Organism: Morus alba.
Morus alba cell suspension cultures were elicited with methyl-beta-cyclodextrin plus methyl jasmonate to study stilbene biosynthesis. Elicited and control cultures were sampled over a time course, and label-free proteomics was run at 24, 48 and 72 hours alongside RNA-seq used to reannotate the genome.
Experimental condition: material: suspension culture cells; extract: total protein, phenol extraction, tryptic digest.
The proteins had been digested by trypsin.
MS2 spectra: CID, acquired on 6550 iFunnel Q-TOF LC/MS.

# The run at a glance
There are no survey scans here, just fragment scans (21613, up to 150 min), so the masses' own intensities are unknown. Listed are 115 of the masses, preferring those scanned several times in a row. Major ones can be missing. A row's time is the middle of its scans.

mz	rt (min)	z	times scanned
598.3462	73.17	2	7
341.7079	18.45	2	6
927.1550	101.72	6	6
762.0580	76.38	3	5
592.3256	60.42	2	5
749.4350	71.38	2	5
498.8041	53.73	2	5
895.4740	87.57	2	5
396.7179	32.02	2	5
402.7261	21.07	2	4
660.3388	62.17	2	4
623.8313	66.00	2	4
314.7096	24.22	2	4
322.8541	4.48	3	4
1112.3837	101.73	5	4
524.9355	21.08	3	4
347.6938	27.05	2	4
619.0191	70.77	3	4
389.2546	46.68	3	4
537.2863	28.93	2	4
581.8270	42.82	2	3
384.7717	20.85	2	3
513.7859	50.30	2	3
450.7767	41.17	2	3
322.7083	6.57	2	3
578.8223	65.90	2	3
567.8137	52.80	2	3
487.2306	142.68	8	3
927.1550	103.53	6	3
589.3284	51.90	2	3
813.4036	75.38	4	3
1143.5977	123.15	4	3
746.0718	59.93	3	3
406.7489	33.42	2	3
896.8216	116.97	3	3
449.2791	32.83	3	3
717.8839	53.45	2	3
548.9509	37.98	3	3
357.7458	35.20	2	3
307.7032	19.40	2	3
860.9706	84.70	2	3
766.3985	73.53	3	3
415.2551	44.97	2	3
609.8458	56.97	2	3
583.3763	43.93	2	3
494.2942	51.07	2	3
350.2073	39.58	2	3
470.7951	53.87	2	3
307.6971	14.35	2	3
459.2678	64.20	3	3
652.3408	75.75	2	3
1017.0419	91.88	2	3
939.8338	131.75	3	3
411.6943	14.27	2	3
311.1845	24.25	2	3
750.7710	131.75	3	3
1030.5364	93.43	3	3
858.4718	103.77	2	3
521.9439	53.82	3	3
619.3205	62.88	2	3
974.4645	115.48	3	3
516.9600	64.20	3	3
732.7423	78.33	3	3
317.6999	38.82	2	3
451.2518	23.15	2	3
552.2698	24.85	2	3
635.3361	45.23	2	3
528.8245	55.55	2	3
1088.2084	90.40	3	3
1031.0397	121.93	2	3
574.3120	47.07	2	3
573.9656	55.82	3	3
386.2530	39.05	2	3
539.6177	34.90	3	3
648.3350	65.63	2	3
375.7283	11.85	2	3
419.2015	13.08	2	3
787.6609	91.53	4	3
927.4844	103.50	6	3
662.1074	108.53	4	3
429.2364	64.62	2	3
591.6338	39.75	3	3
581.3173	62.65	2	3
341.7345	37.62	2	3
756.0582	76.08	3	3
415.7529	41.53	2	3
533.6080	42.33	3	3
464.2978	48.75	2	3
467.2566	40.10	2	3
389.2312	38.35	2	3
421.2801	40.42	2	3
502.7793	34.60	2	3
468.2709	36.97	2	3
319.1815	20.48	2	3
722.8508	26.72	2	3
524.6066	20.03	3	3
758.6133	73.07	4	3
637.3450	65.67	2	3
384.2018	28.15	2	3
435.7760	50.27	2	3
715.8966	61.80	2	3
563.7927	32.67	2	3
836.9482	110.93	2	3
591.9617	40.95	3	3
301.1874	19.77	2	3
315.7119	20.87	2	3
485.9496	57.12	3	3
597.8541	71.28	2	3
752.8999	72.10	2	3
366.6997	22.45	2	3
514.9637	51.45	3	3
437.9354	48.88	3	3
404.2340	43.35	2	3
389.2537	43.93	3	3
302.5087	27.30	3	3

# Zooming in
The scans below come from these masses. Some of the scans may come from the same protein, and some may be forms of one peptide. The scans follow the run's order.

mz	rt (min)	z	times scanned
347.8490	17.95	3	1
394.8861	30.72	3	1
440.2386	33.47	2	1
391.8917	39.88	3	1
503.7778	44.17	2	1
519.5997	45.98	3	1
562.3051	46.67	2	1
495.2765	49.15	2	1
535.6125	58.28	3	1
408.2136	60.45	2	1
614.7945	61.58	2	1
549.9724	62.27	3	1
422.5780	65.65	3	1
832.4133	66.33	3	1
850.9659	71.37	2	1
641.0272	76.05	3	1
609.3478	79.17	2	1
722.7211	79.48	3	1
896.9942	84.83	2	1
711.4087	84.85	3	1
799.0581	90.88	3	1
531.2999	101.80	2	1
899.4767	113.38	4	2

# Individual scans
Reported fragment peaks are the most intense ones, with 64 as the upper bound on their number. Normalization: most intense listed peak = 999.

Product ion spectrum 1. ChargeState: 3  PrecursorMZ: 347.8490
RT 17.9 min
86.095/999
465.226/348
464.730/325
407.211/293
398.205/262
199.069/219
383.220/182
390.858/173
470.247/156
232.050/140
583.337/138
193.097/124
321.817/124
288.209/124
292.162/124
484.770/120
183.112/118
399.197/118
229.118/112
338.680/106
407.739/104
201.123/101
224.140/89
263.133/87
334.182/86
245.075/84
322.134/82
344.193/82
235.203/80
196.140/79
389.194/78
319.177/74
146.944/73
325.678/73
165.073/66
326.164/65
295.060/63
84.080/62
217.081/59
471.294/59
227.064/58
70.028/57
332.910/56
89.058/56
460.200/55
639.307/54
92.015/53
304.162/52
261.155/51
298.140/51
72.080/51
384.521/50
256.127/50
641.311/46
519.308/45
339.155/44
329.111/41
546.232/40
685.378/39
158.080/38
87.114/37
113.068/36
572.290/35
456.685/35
Candidates:
- LDETLSAHR - 95%
Labelled peaks:
  86.095 immonium L/I
  464.730 y8^2+
  407.211 y7^2+
  398.205 y7-H2O^2+
  383.220 y3
  470.247 y4
  583.337 y5
  229.118 b2
  201.123 a2
  334.182 y6-NH3^2+
  641.311 b6-H2O
  572.290 b5

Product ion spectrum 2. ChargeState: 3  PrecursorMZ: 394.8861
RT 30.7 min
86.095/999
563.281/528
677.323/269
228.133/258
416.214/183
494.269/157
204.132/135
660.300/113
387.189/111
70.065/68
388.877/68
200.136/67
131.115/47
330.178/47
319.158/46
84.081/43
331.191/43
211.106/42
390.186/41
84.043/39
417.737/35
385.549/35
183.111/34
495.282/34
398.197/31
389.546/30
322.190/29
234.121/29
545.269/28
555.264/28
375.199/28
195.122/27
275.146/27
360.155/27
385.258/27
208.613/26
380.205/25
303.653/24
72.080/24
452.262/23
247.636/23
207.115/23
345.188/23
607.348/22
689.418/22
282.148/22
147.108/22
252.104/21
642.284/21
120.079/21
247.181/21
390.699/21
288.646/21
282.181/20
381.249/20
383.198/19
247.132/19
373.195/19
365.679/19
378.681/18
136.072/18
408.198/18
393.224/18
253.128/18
Candidates:
- (+27.99)-HNKPAITAFR - 30%
Labelled peaks:
  86.095 immonium L/I
  494.269 y4
  70.065 immonium P
  388.877 precursor-H2O^3+
  84.081 immonium K-NH3
  331.191 y6-NH3^2+
  390.186 b3-H2O
  322.190 y2
  380.205 a3
  452.262 y8^2+
  247.636 y4^2+
  345.188 b6^2+
  607.348 y5
  252.104 a2
  120.079 immonium F
  288.646 b5^2+
  282.181 int. PAI
  408.198 b3
  393.224 y3
  253.128 b4^2+

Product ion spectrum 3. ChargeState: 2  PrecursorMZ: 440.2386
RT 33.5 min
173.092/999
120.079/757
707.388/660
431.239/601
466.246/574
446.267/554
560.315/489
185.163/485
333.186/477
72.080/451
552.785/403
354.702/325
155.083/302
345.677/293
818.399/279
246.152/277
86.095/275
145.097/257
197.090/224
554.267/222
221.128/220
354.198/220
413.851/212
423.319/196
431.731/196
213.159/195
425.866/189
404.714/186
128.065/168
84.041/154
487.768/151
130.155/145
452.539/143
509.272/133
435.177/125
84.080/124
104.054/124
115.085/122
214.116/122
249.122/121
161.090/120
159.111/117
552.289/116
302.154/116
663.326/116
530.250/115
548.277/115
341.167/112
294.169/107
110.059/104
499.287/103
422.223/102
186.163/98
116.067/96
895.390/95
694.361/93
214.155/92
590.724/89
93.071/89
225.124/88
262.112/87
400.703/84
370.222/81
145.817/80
Candidates:
- ATFNLSAR - 99%
Labelled peaks:
  173.092 b2
  120.079 immonium F
  707.388 y6
  431.239 precursor-H2O^2+
  446.267 y4
  560.315 y5
  333.186 y3
  155.083 b2-H2O
  345.677 y6-NH3^2+
  246.152 y2
  86.095 immonium L/I
  145.097 a2
  221.128 int. TF-CO
  354.198 y6^2+
  431.731 precursor-NH3^2+
  404.714 y7^2+
  249.122 int. TF
  302.154 b3-H2O

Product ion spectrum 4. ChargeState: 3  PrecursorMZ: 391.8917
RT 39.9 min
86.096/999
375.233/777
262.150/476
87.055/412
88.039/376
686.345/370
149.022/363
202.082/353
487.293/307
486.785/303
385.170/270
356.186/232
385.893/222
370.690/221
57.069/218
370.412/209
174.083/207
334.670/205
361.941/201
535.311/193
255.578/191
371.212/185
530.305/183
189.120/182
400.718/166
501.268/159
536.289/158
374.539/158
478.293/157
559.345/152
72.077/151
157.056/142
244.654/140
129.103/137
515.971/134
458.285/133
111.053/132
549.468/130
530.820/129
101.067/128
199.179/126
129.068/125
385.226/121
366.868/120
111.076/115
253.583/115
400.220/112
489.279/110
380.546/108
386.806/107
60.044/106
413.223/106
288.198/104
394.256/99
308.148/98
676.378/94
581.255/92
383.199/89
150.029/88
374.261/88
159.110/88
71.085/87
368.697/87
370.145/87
Candidates:
- NSGKLDALLSR - 99%
Labelled peaks:
  86.096 immonium L/I
  375.233 y3
  262.150 y2
  87.055 a1
  88.039 immonium D
  686.345 b7
  202.082 b2
  385.893 precursor-H2O^3+
  334.670 b7-H2O^2+
  530.305 y10^2+
  559.345 y5
  458.285 y8^2+
  385.226 y7-H2O^2+
  400.220 b8^2+
  60.044 immonium S

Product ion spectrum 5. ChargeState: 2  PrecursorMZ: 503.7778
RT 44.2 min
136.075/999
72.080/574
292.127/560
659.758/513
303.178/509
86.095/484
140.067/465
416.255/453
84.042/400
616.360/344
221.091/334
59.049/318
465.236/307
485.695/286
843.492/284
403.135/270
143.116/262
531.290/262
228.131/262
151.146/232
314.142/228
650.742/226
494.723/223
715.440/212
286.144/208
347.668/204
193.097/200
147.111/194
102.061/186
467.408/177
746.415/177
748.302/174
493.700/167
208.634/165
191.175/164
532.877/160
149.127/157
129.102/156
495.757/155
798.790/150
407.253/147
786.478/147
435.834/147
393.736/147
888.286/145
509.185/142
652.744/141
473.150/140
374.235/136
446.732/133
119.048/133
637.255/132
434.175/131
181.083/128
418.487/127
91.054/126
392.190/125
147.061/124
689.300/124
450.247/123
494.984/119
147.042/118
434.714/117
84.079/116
Candidates:
- YGAVELLNK - 90%
Labelled peaks:
  136.075 immonium Y
  72.080 immonium V
  292.127 b3
  86.095 immonium L/I
  616.360 y5
  221.091 b2
  843.492 y8
  228.131 int. GAV
  715.440 y6
  193.097 a2
  147.111 y1
  746.415 b7
  129.102 y1-H2O
  786.478 y7
  393.736 y7^2+
  374.235 y3
  84.079 immonium K-NH3

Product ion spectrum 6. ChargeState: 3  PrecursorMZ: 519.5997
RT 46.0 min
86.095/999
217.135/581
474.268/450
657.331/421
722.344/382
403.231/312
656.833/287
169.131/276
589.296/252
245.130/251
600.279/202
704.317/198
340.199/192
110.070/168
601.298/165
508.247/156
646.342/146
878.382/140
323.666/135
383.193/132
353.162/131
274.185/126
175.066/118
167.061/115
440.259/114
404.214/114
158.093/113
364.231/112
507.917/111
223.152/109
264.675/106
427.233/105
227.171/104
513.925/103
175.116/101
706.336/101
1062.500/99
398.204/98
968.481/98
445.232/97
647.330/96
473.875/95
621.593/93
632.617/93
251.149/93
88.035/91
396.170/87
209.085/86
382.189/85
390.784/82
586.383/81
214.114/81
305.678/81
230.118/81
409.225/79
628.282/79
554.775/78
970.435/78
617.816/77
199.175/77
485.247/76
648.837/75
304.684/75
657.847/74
Candidates:
- IMLHLASSDDAEVR - 90%
Labelled peaks:
  86.095 immonium L/I
  217.135 a2
  474.268 y4
  657.331 y12^2+ isotope
  722.344 y13^2+
  403.231 y3
  656.833 y12^2+
  589.296 y5
  245.130 b2
  600.279 y11^2+
  704.317 y6
  340.199 b6^2+
  110.070 immonium H
  878.382 y8
  274.185 y2
  158.093 y1-NH3
  364.231 int. LHL
  223.152 int. LH-CO
  427.233 b8^2+
  513.925 precursor-NH3^3+
  175.116 y1
  1062.500 y10
  968.481 b9
  251.149 int. LH
  382.189 int. MLH
  304.684 b5^2+

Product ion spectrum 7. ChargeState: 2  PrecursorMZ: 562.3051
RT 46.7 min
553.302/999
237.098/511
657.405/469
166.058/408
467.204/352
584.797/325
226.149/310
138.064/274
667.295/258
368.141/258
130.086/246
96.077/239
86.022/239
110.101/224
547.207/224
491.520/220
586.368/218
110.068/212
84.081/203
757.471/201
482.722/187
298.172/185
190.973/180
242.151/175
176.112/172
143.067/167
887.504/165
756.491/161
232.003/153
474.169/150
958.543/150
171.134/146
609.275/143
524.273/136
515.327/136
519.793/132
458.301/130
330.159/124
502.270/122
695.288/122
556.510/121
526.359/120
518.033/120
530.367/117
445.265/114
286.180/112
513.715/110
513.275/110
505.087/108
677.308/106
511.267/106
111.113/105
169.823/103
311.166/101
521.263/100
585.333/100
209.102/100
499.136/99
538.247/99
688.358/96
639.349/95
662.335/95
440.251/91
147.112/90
Candidates:
- (+27.99)-HAMVAAGALVR - 90%
Labelled peaks:
  553.302 precursor-H2O^2+
  237.098 b2
  657.405 y7
  166.058 b1
  467.204 b4
  138.064 a1
  368.141 b3
  586.368 y6
  110.068 immonium H
  887.504 y9
  958.543 y10
  609.275 b6
  515.327 y5
  458.301 y4
  209.102 a2
  538.247 b5

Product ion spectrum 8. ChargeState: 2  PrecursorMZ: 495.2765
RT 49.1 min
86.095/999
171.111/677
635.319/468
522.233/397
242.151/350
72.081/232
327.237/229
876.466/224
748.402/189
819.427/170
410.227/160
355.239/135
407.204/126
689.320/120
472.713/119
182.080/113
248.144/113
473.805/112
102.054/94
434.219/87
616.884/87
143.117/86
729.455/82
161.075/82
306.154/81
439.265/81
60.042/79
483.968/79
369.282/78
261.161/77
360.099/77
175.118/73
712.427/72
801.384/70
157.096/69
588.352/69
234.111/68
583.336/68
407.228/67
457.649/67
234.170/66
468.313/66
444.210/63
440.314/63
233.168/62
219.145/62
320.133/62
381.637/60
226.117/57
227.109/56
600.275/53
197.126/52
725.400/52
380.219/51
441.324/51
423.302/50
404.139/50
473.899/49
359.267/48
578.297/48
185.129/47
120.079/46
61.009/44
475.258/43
Candidates:
- LGALIDTMR - 99%
Labelled peaks:
  86.095 immonium L/I
  171.111 b2
  635.319 y5
  522.233 y4
  242.151 b3
  327.237 a4
  876.466 y8
  748.402 y6
  819.427 y7
  410.227 y7^2+
  355.239 b4
  407.204 y3
  143.117 a2
  306.154 y2
  175.118 y1
  583.336 b6
  468.313 b5
  185.129 int. AL

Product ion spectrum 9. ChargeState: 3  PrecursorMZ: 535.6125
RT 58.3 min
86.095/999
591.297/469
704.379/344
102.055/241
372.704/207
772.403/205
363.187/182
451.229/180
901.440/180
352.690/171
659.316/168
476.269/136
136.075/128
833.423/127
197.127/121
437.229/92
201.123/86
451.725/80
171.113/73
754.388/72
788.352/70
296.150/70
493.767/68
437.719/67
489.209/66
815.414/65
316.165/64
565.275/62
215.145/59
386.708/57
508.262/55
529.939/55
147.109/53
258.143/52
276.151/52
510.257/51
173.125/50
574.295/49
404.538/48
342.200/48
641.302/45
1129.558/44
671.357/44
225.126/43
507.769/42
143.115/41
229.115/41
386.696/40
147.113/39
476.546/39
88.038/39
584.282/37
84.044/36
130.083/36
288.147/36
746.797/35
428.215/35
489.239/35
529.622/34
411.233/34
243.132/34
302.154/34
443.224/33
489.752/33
Candidates:
- YTHSLGLELDLSEK - 99%
Labelled peaks:
  86.095 immonium L/I
  591.297 y5
  704.379 y6
  102.055 immonium E
  772.403 b7
  363.187 y3
  451.229 b8^2+
  901.440 b8
  352.690 y6^2+
  659.316 b6
  476.269 y4
  136.075 immonium Y
  833.423 y7
  201.123 int. SL
  171.113 int. LG
  754.388 b7-H2O
  296.150 y5^2+
  489.209 b4
  815.414 y7-H2O
  565.275 b10^2+
  386.708 b7^2+
  529.939 precursor-NH3^3+
  258.143 y2-H2O
  276.151 y2
  342.200 int. LDL
  641.302 b6-H2O
  1129.558 b10
  507.769 b9^2+
  147.113 y1
  584.282 b5-H2O
  84.044 immonium E-H2O
  243.132 int. LE

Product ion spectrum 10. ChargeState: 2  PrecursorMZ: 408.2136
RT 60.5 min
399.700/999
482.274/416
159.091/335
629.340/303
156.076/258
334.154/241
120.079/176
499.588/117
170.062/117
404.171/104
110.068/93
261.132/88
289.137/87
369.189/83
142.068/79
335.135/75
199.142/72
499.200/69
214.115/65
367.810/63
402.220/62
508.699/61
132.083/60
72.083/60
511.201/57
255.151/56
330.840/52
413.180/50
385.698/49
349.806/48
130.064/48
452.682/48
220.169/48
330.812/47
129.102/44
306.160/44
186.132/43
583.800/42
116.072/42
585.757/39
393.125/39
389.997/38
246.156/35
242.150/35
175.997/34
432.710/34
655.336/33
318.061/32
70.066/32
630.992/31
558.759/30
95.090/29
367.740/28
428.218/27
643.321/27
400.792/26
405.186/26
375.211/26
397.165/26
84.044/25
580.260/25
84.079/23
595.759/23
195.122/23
Candidates: no reliable match

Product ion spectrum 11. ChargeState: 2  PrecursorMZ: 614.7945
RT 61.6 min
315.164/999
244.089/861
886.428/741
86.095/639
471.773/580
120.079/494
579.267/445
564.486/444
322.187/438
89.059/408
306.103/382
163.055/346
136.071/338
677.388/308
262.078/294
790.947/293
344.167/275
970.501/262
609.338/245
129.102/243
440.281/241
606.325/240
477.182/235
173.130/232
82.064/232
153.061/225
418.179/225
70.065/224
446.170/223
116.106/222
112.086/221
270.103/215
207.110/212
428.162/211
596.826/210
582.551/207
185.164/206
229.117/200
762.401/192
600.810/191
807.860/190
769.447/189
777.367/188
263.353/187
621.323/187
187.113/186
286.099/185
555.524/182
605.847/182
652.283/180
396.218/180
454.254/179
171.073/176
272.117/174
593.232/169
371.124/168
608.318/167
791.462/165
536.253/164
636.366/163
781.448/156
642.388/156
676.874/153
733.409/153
Candidates:
- AGDVCFSQVFR - 95%
Labelled peaks:
  315.164 int. SQV
  244.089 b3
  886.428 y7
  120.079 immonium F
  579.267 y10^2+
  322.187 y2
  446.170 b5
  112.086 immonium R-NH3
  428.162 b5-H2O
  593.232 b6

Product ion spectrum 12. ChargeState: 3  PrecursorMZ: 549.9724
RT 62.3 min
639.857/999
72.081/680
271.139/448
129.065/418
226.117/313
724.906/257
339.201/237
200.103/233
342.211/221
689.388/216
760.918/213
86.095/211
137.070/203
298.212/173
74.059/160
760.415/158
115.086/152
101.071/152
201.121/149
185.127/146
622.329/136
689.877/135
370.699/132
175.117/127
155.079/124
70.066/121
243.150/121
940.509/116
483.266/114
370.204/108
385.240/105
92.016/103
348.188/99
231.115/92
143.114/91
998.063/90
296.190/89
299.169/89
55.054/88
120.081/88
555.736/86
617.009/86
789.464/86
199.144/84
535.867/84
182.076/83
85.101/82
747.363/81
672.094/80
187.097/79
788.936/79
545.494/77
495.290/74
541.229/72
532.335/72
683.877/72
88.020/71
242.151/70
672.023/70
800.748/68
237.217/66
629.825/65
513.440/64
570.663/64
Candidates: no reliable match

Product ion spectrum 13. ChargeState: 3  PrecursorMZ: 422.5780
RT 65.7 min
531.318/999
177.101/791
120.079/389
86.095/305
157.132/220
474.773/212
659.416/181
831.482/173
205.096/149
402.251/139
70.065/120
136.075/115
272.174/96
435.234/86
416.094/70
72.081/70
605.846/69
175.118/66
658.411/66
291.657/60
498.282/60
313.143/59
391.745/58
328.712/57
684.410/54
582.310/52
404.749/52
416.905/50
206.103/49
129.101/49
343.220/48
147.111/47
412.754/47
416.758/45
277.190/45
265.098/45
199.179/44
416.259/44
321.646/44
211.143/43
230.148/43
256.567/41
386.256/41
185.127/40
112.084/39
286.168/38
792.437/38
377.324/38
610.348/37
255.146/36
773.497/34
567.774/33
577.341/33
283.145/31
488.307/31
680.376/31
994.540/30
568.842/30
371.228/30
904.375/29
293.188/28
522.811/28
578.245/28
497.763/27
Candidates:
- GFLRPLFYPR - 99%
Labelled peaks:
  531.318 y8^2+
  177.101 a2
  120.079 immonium F
  86.095 immonium L/I
  474.773 y7^2+
  831.482 b7
  205.096 b2
  70.065 immonium P
  136.075 immonium Y
  272.174 y2
  435.234 y3
  175.118 y1
  291.657 y4^2+
  684.410 b6
  582.310 y4
  416.905 precursor-NH3^3+
  211.143 int. PL
  286.168 b5^2+
  792.437 y6
  255.146 y2-NH3
  283.145 y4-NH3^2+
  994.540 b8
  522.811 y8-NH3^2+

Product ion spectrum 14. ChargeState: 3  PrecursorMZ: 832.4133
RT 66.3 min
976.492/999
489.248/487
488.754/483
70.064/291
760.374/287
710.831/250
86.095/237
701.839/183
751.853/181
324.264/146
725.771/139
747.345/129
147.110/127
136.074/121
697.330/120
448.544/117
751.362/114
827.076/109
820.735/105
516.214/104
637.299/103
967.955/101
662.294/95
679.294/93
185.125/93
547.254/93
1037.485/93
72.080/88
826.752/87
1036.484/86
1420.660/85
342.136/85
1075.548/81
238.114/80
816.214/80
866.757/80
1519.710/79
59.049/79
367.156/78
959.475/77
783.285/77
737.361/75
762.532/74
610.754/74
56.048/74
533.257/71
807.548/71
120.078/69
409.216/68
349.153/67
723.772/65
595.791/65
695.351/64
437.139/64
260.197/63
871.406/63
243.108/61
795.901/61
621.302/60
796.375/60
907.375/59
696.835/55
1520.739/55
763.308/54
Candidates:
- FSLSHSVFMGPTEVPSQSSETIK - 90%
Labelled peaks:
  976.492 y9
  488.754 y9^2+
  70.064 immonium P
  760.374 b14^2+
  710.831 b13^2+
  86.095 immonium L/I
  701.839 b13-H2O^2+
  147.110 y1
  751.362 b14-H2O^2+
  637.299 b12-H2O^2+
  547.254 b10^2+
  1037.485 b9 isotope
  72.080 immonium V
  1036.484 b9
  1420.660 b13
  1075.548 y10
  1519.710 b14
  959.475 y9-NH3
  120.078 immonium F
  595.791 b11^2+
  260.197 y2
  795.901 y15^2+

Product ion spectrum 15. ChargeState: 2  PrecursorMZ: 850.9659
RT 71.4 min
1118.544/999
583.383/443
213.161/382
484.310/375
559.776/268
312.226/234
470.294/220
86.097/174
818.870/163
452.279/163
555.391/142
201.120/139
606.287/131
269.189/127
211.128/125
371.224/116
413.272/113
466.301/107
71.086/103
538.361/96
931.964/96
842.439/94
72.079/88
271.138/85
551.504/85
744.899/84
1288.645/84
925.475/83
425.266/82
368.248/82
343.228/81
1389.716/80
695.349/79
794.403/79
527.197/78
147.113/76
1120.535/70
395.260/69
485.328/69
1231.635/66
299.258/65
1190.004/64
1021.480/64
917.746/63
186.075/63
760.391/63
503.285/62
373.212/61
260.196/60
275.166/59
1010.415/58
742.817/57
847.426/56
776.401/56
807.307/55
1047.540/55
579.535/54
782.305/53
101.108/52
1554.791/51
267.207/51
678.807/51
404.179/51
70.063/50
Candidates:
- VLVTGLPSSASWQDLK - 99%
Labelled peaks:
  1118.544 y10
  583.383 b6
  213.161 b2
  559.776 y10^2+
  312.226 b3
  470.294 b5
  86.097 immonium L/I
  452.279 b5-H2O
  413.272 b4
  842.439 precursor-NH3^2+
  72.079 immonium V
  744.899 y14^2+
  1288.645 y12
  1389.716 y13
  695.349 y13^2+
  147.113 y1
  395.260 b4-H2O
  1231.635 y11
  1021.480 y9
  503.285 y4
  260.196 y2
  847.426 y7
  776.401 y6
  101.108 immonium K
  1554.791 b15
  70.063 immonium P

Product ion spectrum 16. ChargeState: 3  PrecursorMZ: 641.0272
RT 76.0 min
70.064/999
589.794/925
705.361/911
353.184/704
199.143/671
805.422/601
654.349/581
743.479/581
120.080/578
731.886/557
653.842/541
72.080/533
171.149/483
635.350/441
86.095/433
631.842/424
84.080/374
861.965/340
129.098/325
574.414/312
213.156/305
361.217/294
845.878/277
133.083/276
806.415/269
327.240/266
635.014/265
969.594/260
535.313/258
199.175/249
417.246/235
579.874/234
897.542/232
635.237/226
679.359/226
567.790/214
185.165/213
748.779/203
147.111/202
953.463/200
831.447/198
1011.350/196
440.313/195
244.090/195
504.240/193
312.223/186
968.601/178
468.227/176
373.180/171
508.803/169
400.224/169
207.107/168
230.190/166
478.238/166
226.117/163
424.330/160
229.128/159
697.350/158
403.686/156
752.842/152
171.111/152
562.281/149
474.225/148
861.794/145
Candidates:
- KVVLFGVPGAFTPTC(+57.02)SLK - 90%
Labelled peaks:
  70.064 immonium P
  589.794 y11^2+
  705.361 y6
  353.184 y6^2+
  743.479 b7
  120.080 immonium F
  72.080 immonium V
  635.350 precursor-NH3^3+
  86.095 immonium L/I
  84.080 immonium K-NH3
  806.415 y7
  327.240 b3
  635.014 precursor-H2O^3+
  897.542 b9
  147.111 y1
  953.463 y8
  831.447 b16^2+
  504.240 y9-NH3^2+
  968.601 b10
  226.117 int. PGA

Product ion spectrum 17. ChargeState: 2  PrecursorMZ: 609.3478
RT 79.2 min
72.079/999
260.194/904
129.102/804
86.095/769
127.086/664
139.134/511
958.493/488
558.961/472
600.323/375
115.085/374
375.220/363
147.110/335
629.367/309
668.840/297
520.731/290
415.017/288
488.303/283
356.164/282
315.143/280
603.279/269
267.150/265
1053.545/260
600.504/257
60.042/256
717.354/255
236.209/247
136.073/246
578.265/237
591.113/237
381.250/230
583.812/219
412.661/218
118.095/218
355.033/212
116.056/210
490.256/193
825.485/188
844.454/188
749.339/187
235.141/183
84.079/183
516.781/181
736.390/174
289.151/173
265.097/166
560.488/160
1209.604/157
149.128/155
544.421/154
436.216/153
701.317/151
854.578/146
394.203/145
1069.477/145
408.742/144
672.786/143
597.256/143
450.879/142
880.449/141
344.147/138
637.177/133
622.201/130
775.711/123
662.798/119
Candidates:
- (+27.99)-RFALLVDDLK - 65%
Labelled peaks:
  72.079 immonium V
  260.194 y2
  129.102 y1-H2O
  86.095 immonium L/I
  958.493 b8
  375.220 y3
  147.110 y1
  629.367 b5
  315.143 b2-NH3
  1053.545 b9-H2O
  490.256 y4
  84.079 immonium K-NH3

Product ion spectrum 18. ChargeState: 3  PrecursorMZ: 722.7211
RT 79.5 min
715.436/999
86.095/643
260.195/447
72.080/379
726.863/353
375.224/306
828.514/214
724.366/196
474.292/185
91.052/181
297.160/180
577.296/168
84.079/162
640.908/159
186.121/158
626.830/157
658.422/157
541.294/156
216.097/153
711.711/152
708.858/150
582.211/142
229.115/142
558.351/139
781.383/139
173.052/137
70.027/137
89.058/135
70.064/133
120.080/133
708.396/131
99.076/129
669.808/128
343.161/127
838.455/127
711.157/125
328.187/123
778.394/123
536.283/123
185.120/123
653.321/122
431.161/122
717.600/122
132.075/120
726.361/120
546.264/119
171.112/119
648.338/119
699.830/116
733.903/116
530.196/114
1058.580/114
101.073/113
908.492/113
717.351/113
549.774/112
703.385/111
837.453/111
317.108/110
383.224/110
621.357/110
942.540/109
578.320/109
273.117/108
Candidates: not identified

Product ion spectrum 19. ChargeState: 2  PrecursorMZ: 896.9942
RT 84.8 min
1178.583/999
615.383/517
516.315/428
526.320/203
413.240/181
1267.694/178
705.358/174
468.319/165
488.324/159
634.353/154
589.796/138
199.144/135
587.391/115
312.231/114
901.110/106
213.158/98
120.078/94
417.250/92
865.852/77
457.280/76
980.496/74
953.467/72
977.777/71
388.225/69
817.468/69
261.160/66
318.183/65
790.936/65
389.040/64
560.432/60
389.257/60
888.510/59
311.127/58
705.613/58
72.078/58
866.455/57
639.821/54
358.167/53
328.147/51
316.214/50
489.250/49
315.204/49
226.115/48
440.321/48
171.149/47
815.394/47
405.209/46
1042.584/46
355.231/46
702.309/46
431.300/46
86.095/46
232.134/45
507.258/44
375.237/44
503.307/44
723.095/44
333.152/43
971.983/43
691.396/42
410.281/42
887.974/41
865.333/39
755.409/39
Relative to scan 16, this peptide measures about 128.09 Da lighter. Recurring here: that scan's y6, y8 and y11^2+. Shifted by that mass: scan 16's b7 to 615.383 (b6 here).
Candidates:
- VVLFGVPGAFTPTC(+57.02)SLK - 90%
Labelled peaks:
  1178.583 y11
  615.383 b6
  516.315 b5
  705.358 y6
  488.324 a5
  589.796 y11^2+
  199.144 b2
  587.391 a6
  312.231 b3
  120.078 immonium F
  417.250 int. VLFG
  953.467 y8
  261.160 int. LF
  489.250 y4-H2O
  171.149 a2
  86.095 immonium L/I
  507.258 y4
  887.974 precursor-H2O^2+
Likely interfering peptide: LVAELPEGGVLLLENAR [z=2] - b2 213.158, b4 413.240, b5 526.320, b9 866.455, y12 1267.694

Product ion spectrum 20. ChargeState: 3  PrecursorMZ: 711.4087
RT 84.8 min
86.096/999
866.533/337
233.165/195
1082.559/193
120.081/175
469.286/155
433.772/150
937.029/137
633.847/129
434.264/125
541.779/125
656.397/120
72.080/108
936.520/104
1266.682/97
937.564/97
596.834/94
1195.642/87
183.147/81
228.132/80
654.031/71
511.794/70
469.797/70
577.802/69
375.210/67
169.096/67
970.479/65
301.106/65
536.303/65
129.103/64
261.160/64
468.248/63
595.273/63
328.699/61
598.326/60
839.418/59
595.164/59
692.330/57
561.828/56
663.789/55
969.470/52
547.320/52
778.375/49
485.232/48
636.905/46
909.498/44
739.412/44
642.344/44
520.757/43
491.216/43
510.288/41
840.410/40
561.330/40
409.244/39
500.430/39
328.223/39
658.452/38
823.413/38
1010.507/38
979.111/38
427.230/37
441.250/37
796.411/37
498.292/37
Candidates: none found

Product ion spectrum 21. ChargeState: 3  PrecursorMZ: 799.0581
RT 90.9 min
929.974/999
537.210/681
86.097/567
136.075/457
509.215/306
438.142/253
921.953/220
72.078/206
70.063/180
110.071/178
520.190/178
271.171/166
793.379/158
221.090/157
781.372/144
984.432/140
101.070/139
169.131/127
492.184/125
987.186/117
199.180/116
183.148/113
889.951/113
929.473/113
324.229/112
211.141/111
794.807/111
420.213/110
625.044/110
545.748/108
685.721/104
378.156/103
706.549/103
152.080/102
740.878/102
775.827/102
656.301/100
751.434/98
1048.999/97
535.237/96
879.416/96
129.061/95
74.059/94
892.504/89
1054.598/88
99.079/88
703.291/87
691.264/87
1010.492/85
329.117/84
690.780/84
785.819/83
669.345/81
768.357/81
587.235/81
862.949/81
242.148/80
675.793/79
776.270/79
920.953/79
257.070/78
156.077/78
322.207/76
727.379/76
Candidates:
- YGCNVPLLLMNSFNTHDDTLK - 30%
Labelled peaks:
  929.974 y16^2+
  537.210 b5
  86.097 immonium L/I
  136.075 immonium Y
  509.215 a5
  438.142 b4
  70.063 immonium P
  110.071 immonium H
  793.379 precursor-NH3^3+
  221.090 b2
  183.148 int. PL-CO
  324.229 int. PLL
  211.141 int. PL
  74.059 y1^2+
  768.357 y13^2+
  920.953 y16-H2O^2+

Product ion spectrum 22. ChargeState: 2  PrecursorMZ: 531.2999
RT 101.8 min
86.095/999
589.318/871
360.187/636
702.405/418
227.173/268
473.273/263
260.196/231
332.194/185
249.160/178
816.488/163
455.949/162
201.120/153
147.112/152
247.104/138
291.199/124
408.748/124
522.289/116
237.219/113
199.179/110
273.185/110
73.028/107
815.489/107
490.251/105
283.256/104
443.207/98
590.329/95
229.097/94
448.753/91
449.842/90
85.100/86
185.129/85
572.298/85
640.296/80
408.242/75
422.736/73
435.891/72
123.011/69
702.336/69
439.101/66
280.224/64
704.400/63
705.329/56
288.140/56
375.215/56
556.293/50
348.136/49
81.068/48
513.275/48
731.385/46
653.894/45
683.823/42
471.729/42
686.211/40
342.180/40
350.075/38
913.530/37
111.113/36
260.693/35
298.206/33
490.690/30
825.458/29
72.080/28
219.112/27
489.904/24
Candidates:
- (+27.99)-FALLVDDLK - 85%
Labelled peaks:
  86.095 immonium L/I
  589.318 y5
  360.187 b3
  702.405 y6
  227.173 int. LL
  473.273 b4
  260.196 y2
  332.194 a3
  147.112 y1
  247.104 b2
  522.289 precursor-H2O^2+
  199.179 int. LL-CO
  815.489 y7
  490.251 y4
  229.097 b2-H2O
  185.129 int. AL
  572.298 y5-NH3
  408.242 y7^2+
  342.180 b3-H2O
  72.080 immonium V
  219.112 a2

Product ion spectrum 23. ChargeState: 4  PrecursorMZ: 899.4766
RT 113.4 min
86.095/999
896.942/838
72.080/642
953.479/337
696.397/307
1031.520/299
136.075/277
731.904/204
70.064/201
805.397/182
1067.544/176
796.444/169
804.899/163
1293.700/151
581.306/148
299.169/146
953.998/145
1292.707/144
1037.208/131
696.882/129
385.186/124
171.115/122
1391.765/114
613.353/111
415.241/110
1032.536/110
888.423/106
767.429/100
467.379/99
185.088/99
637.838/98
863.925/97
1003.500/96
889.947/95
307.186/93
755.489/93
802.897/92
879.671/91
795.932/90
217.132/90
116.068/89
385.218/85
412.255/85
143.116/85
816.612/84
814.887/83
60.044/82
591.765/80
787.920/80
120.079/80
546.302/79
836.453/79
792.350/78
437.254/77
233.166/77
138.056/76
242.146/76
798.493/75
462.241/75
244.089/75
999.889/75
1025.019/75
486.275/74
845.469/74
Candidates:
- AVMLADIAHISGLVAAGVIPSPFEYADVVTTTTHK - 90%
Labelled peaks:
  86.095 immonium L/I
  896.942 y16^2+
  72.080 immonium V
  953.479 y17^2+
  696.397 b14^2+
  1031.520 y19^2+
  136.075 immonium Y
  731.904 b15^2+
  70.064 immonium P
  805.397 y14^2+ isotope
  804.899 y14^2+
  1293.700 b13 isotope
  581.306 b12-H2O^2+
  299.169 int. VAAG
  1292.707 b13
  1037.208 y30^3+
  171.115 b2
  1391.765 b14
  415.241 b4
  888.423 y16-NH3^2+
  767.429 b16^2+
  637.838 b13-H2O^2+
  795.932 b17^2+
  385.218 y3
  143.116 a2
  60.044 immonium S
  120.079 immonium F
  836.453 b18-H2O^2+
  486.275 b5
  845.469 b18^2+

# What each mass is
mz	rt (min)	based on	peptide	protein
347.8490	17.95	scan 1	LDETLSAHR	Sucrose synthase (W9S3U8)
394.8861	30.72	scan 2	(+27.99)-HNKPAITAFR (only a guess)	Hsp70-binding protein 1 (W9RWP5), if the peptide is right
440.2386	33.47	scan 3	ATFNLSAR	Retrovirus-related Pol polyprotein from transposon TNT 1-94 (W9RSS5)
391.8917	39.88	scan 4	NSGKLDALLSR	UTP--glucose-1-phosphate uridylyltransferase (W9S3E1)
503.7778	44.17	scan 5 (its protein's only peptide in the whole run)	YGAVELLNK	(R)-mandelonitrile lyase (W9RK52) (rests on one peptide)
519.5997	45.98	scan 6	IMLHLASSDDAEVR	Hsp70-binding protein 1 (W9RWP5)
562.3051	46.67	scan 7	(+27.99)-HAMVAAGALVR	Gamma carbonic anhydrase 1 (W9SCY1)
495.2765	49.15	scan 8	LGALIDTMR	ACT domain-containing protein ACR (W9QRG0)
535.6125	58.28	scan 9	YTHSLGLELDLSEK	Glutaredoxin-dependent peroxiredoxin (W9SEV0)
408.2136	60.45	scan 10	unknown	-
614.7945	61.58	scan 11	AGDVCFSQVFR	Pre-mRNA-splicing factor SF2 (W9S4L6)
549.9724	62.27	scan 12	unknown	-
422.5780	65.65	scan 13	GFLRPLFYPR	Putative quinone-oxidoreductase-like protein (W9RLQ1)
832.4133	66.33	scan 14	FSLSHSVFMGPTEVPSQSSETIK	Mitochondrial import receptor subunit TOM40-1-like protein (W9RWE4)
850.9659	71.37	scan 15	VLVTGLPSSASWQDLK	Pre-mRNA-splicing factor SF2 (W9S4L6)
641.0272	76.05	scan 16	KVVLFGVPGAFTPTC(+57.02)SLK	Glutaredoxin-dependent peroxiredoxin (W9SEV0)
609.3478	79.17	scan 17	(+27.99)-RFALLVDDLK (uncertain)	Glutaredoxin-dependent peroxiredoxin (W9SEV0), if the peptide is right
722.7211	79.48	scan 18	unknown	-
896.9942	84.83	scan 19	VVLFGVPGAFTPTC(+57.02)SLK	Glutaredoxin-dependent peroxiredoxin (W9SEV0)
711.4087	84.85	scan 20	unknown	-
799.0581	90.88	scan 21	YGCNVPLLLMNSFNTHDDTLK (only a guess)	UTP--glucose-1-phosphate uridylyltransferase (W9S3E1), if the peptide is right
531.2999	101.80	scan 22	(+27.99)-FALLVDDLK	Glutaredoxin-dependent peroxiredoxin (W9SEV0)
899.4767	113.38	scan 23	AVMLADIAHISGLVAAGVIPSPFEYADVVTTTTHK	Serine hydroxymethyltransferase (W9RZN3)

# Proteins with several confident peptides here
- Scans 9, 16, 19 and 22: 4 peptides of Glutaredoxin-dependent peroxiredoxin (L484_001936, W9SEV0, Morus notabilis). These scans cover residues 37-54, 108-121 and 130-138 of its 162 residues. Scan 17 may belong here too.
- Scans 11 and 15: 2 peptides of Pre-mRNA-splicing factor SF2 (L484_006187, W9S4L6, Morus notabilis). These scans cover residues 113-128 and 134-144 of its 389 residues.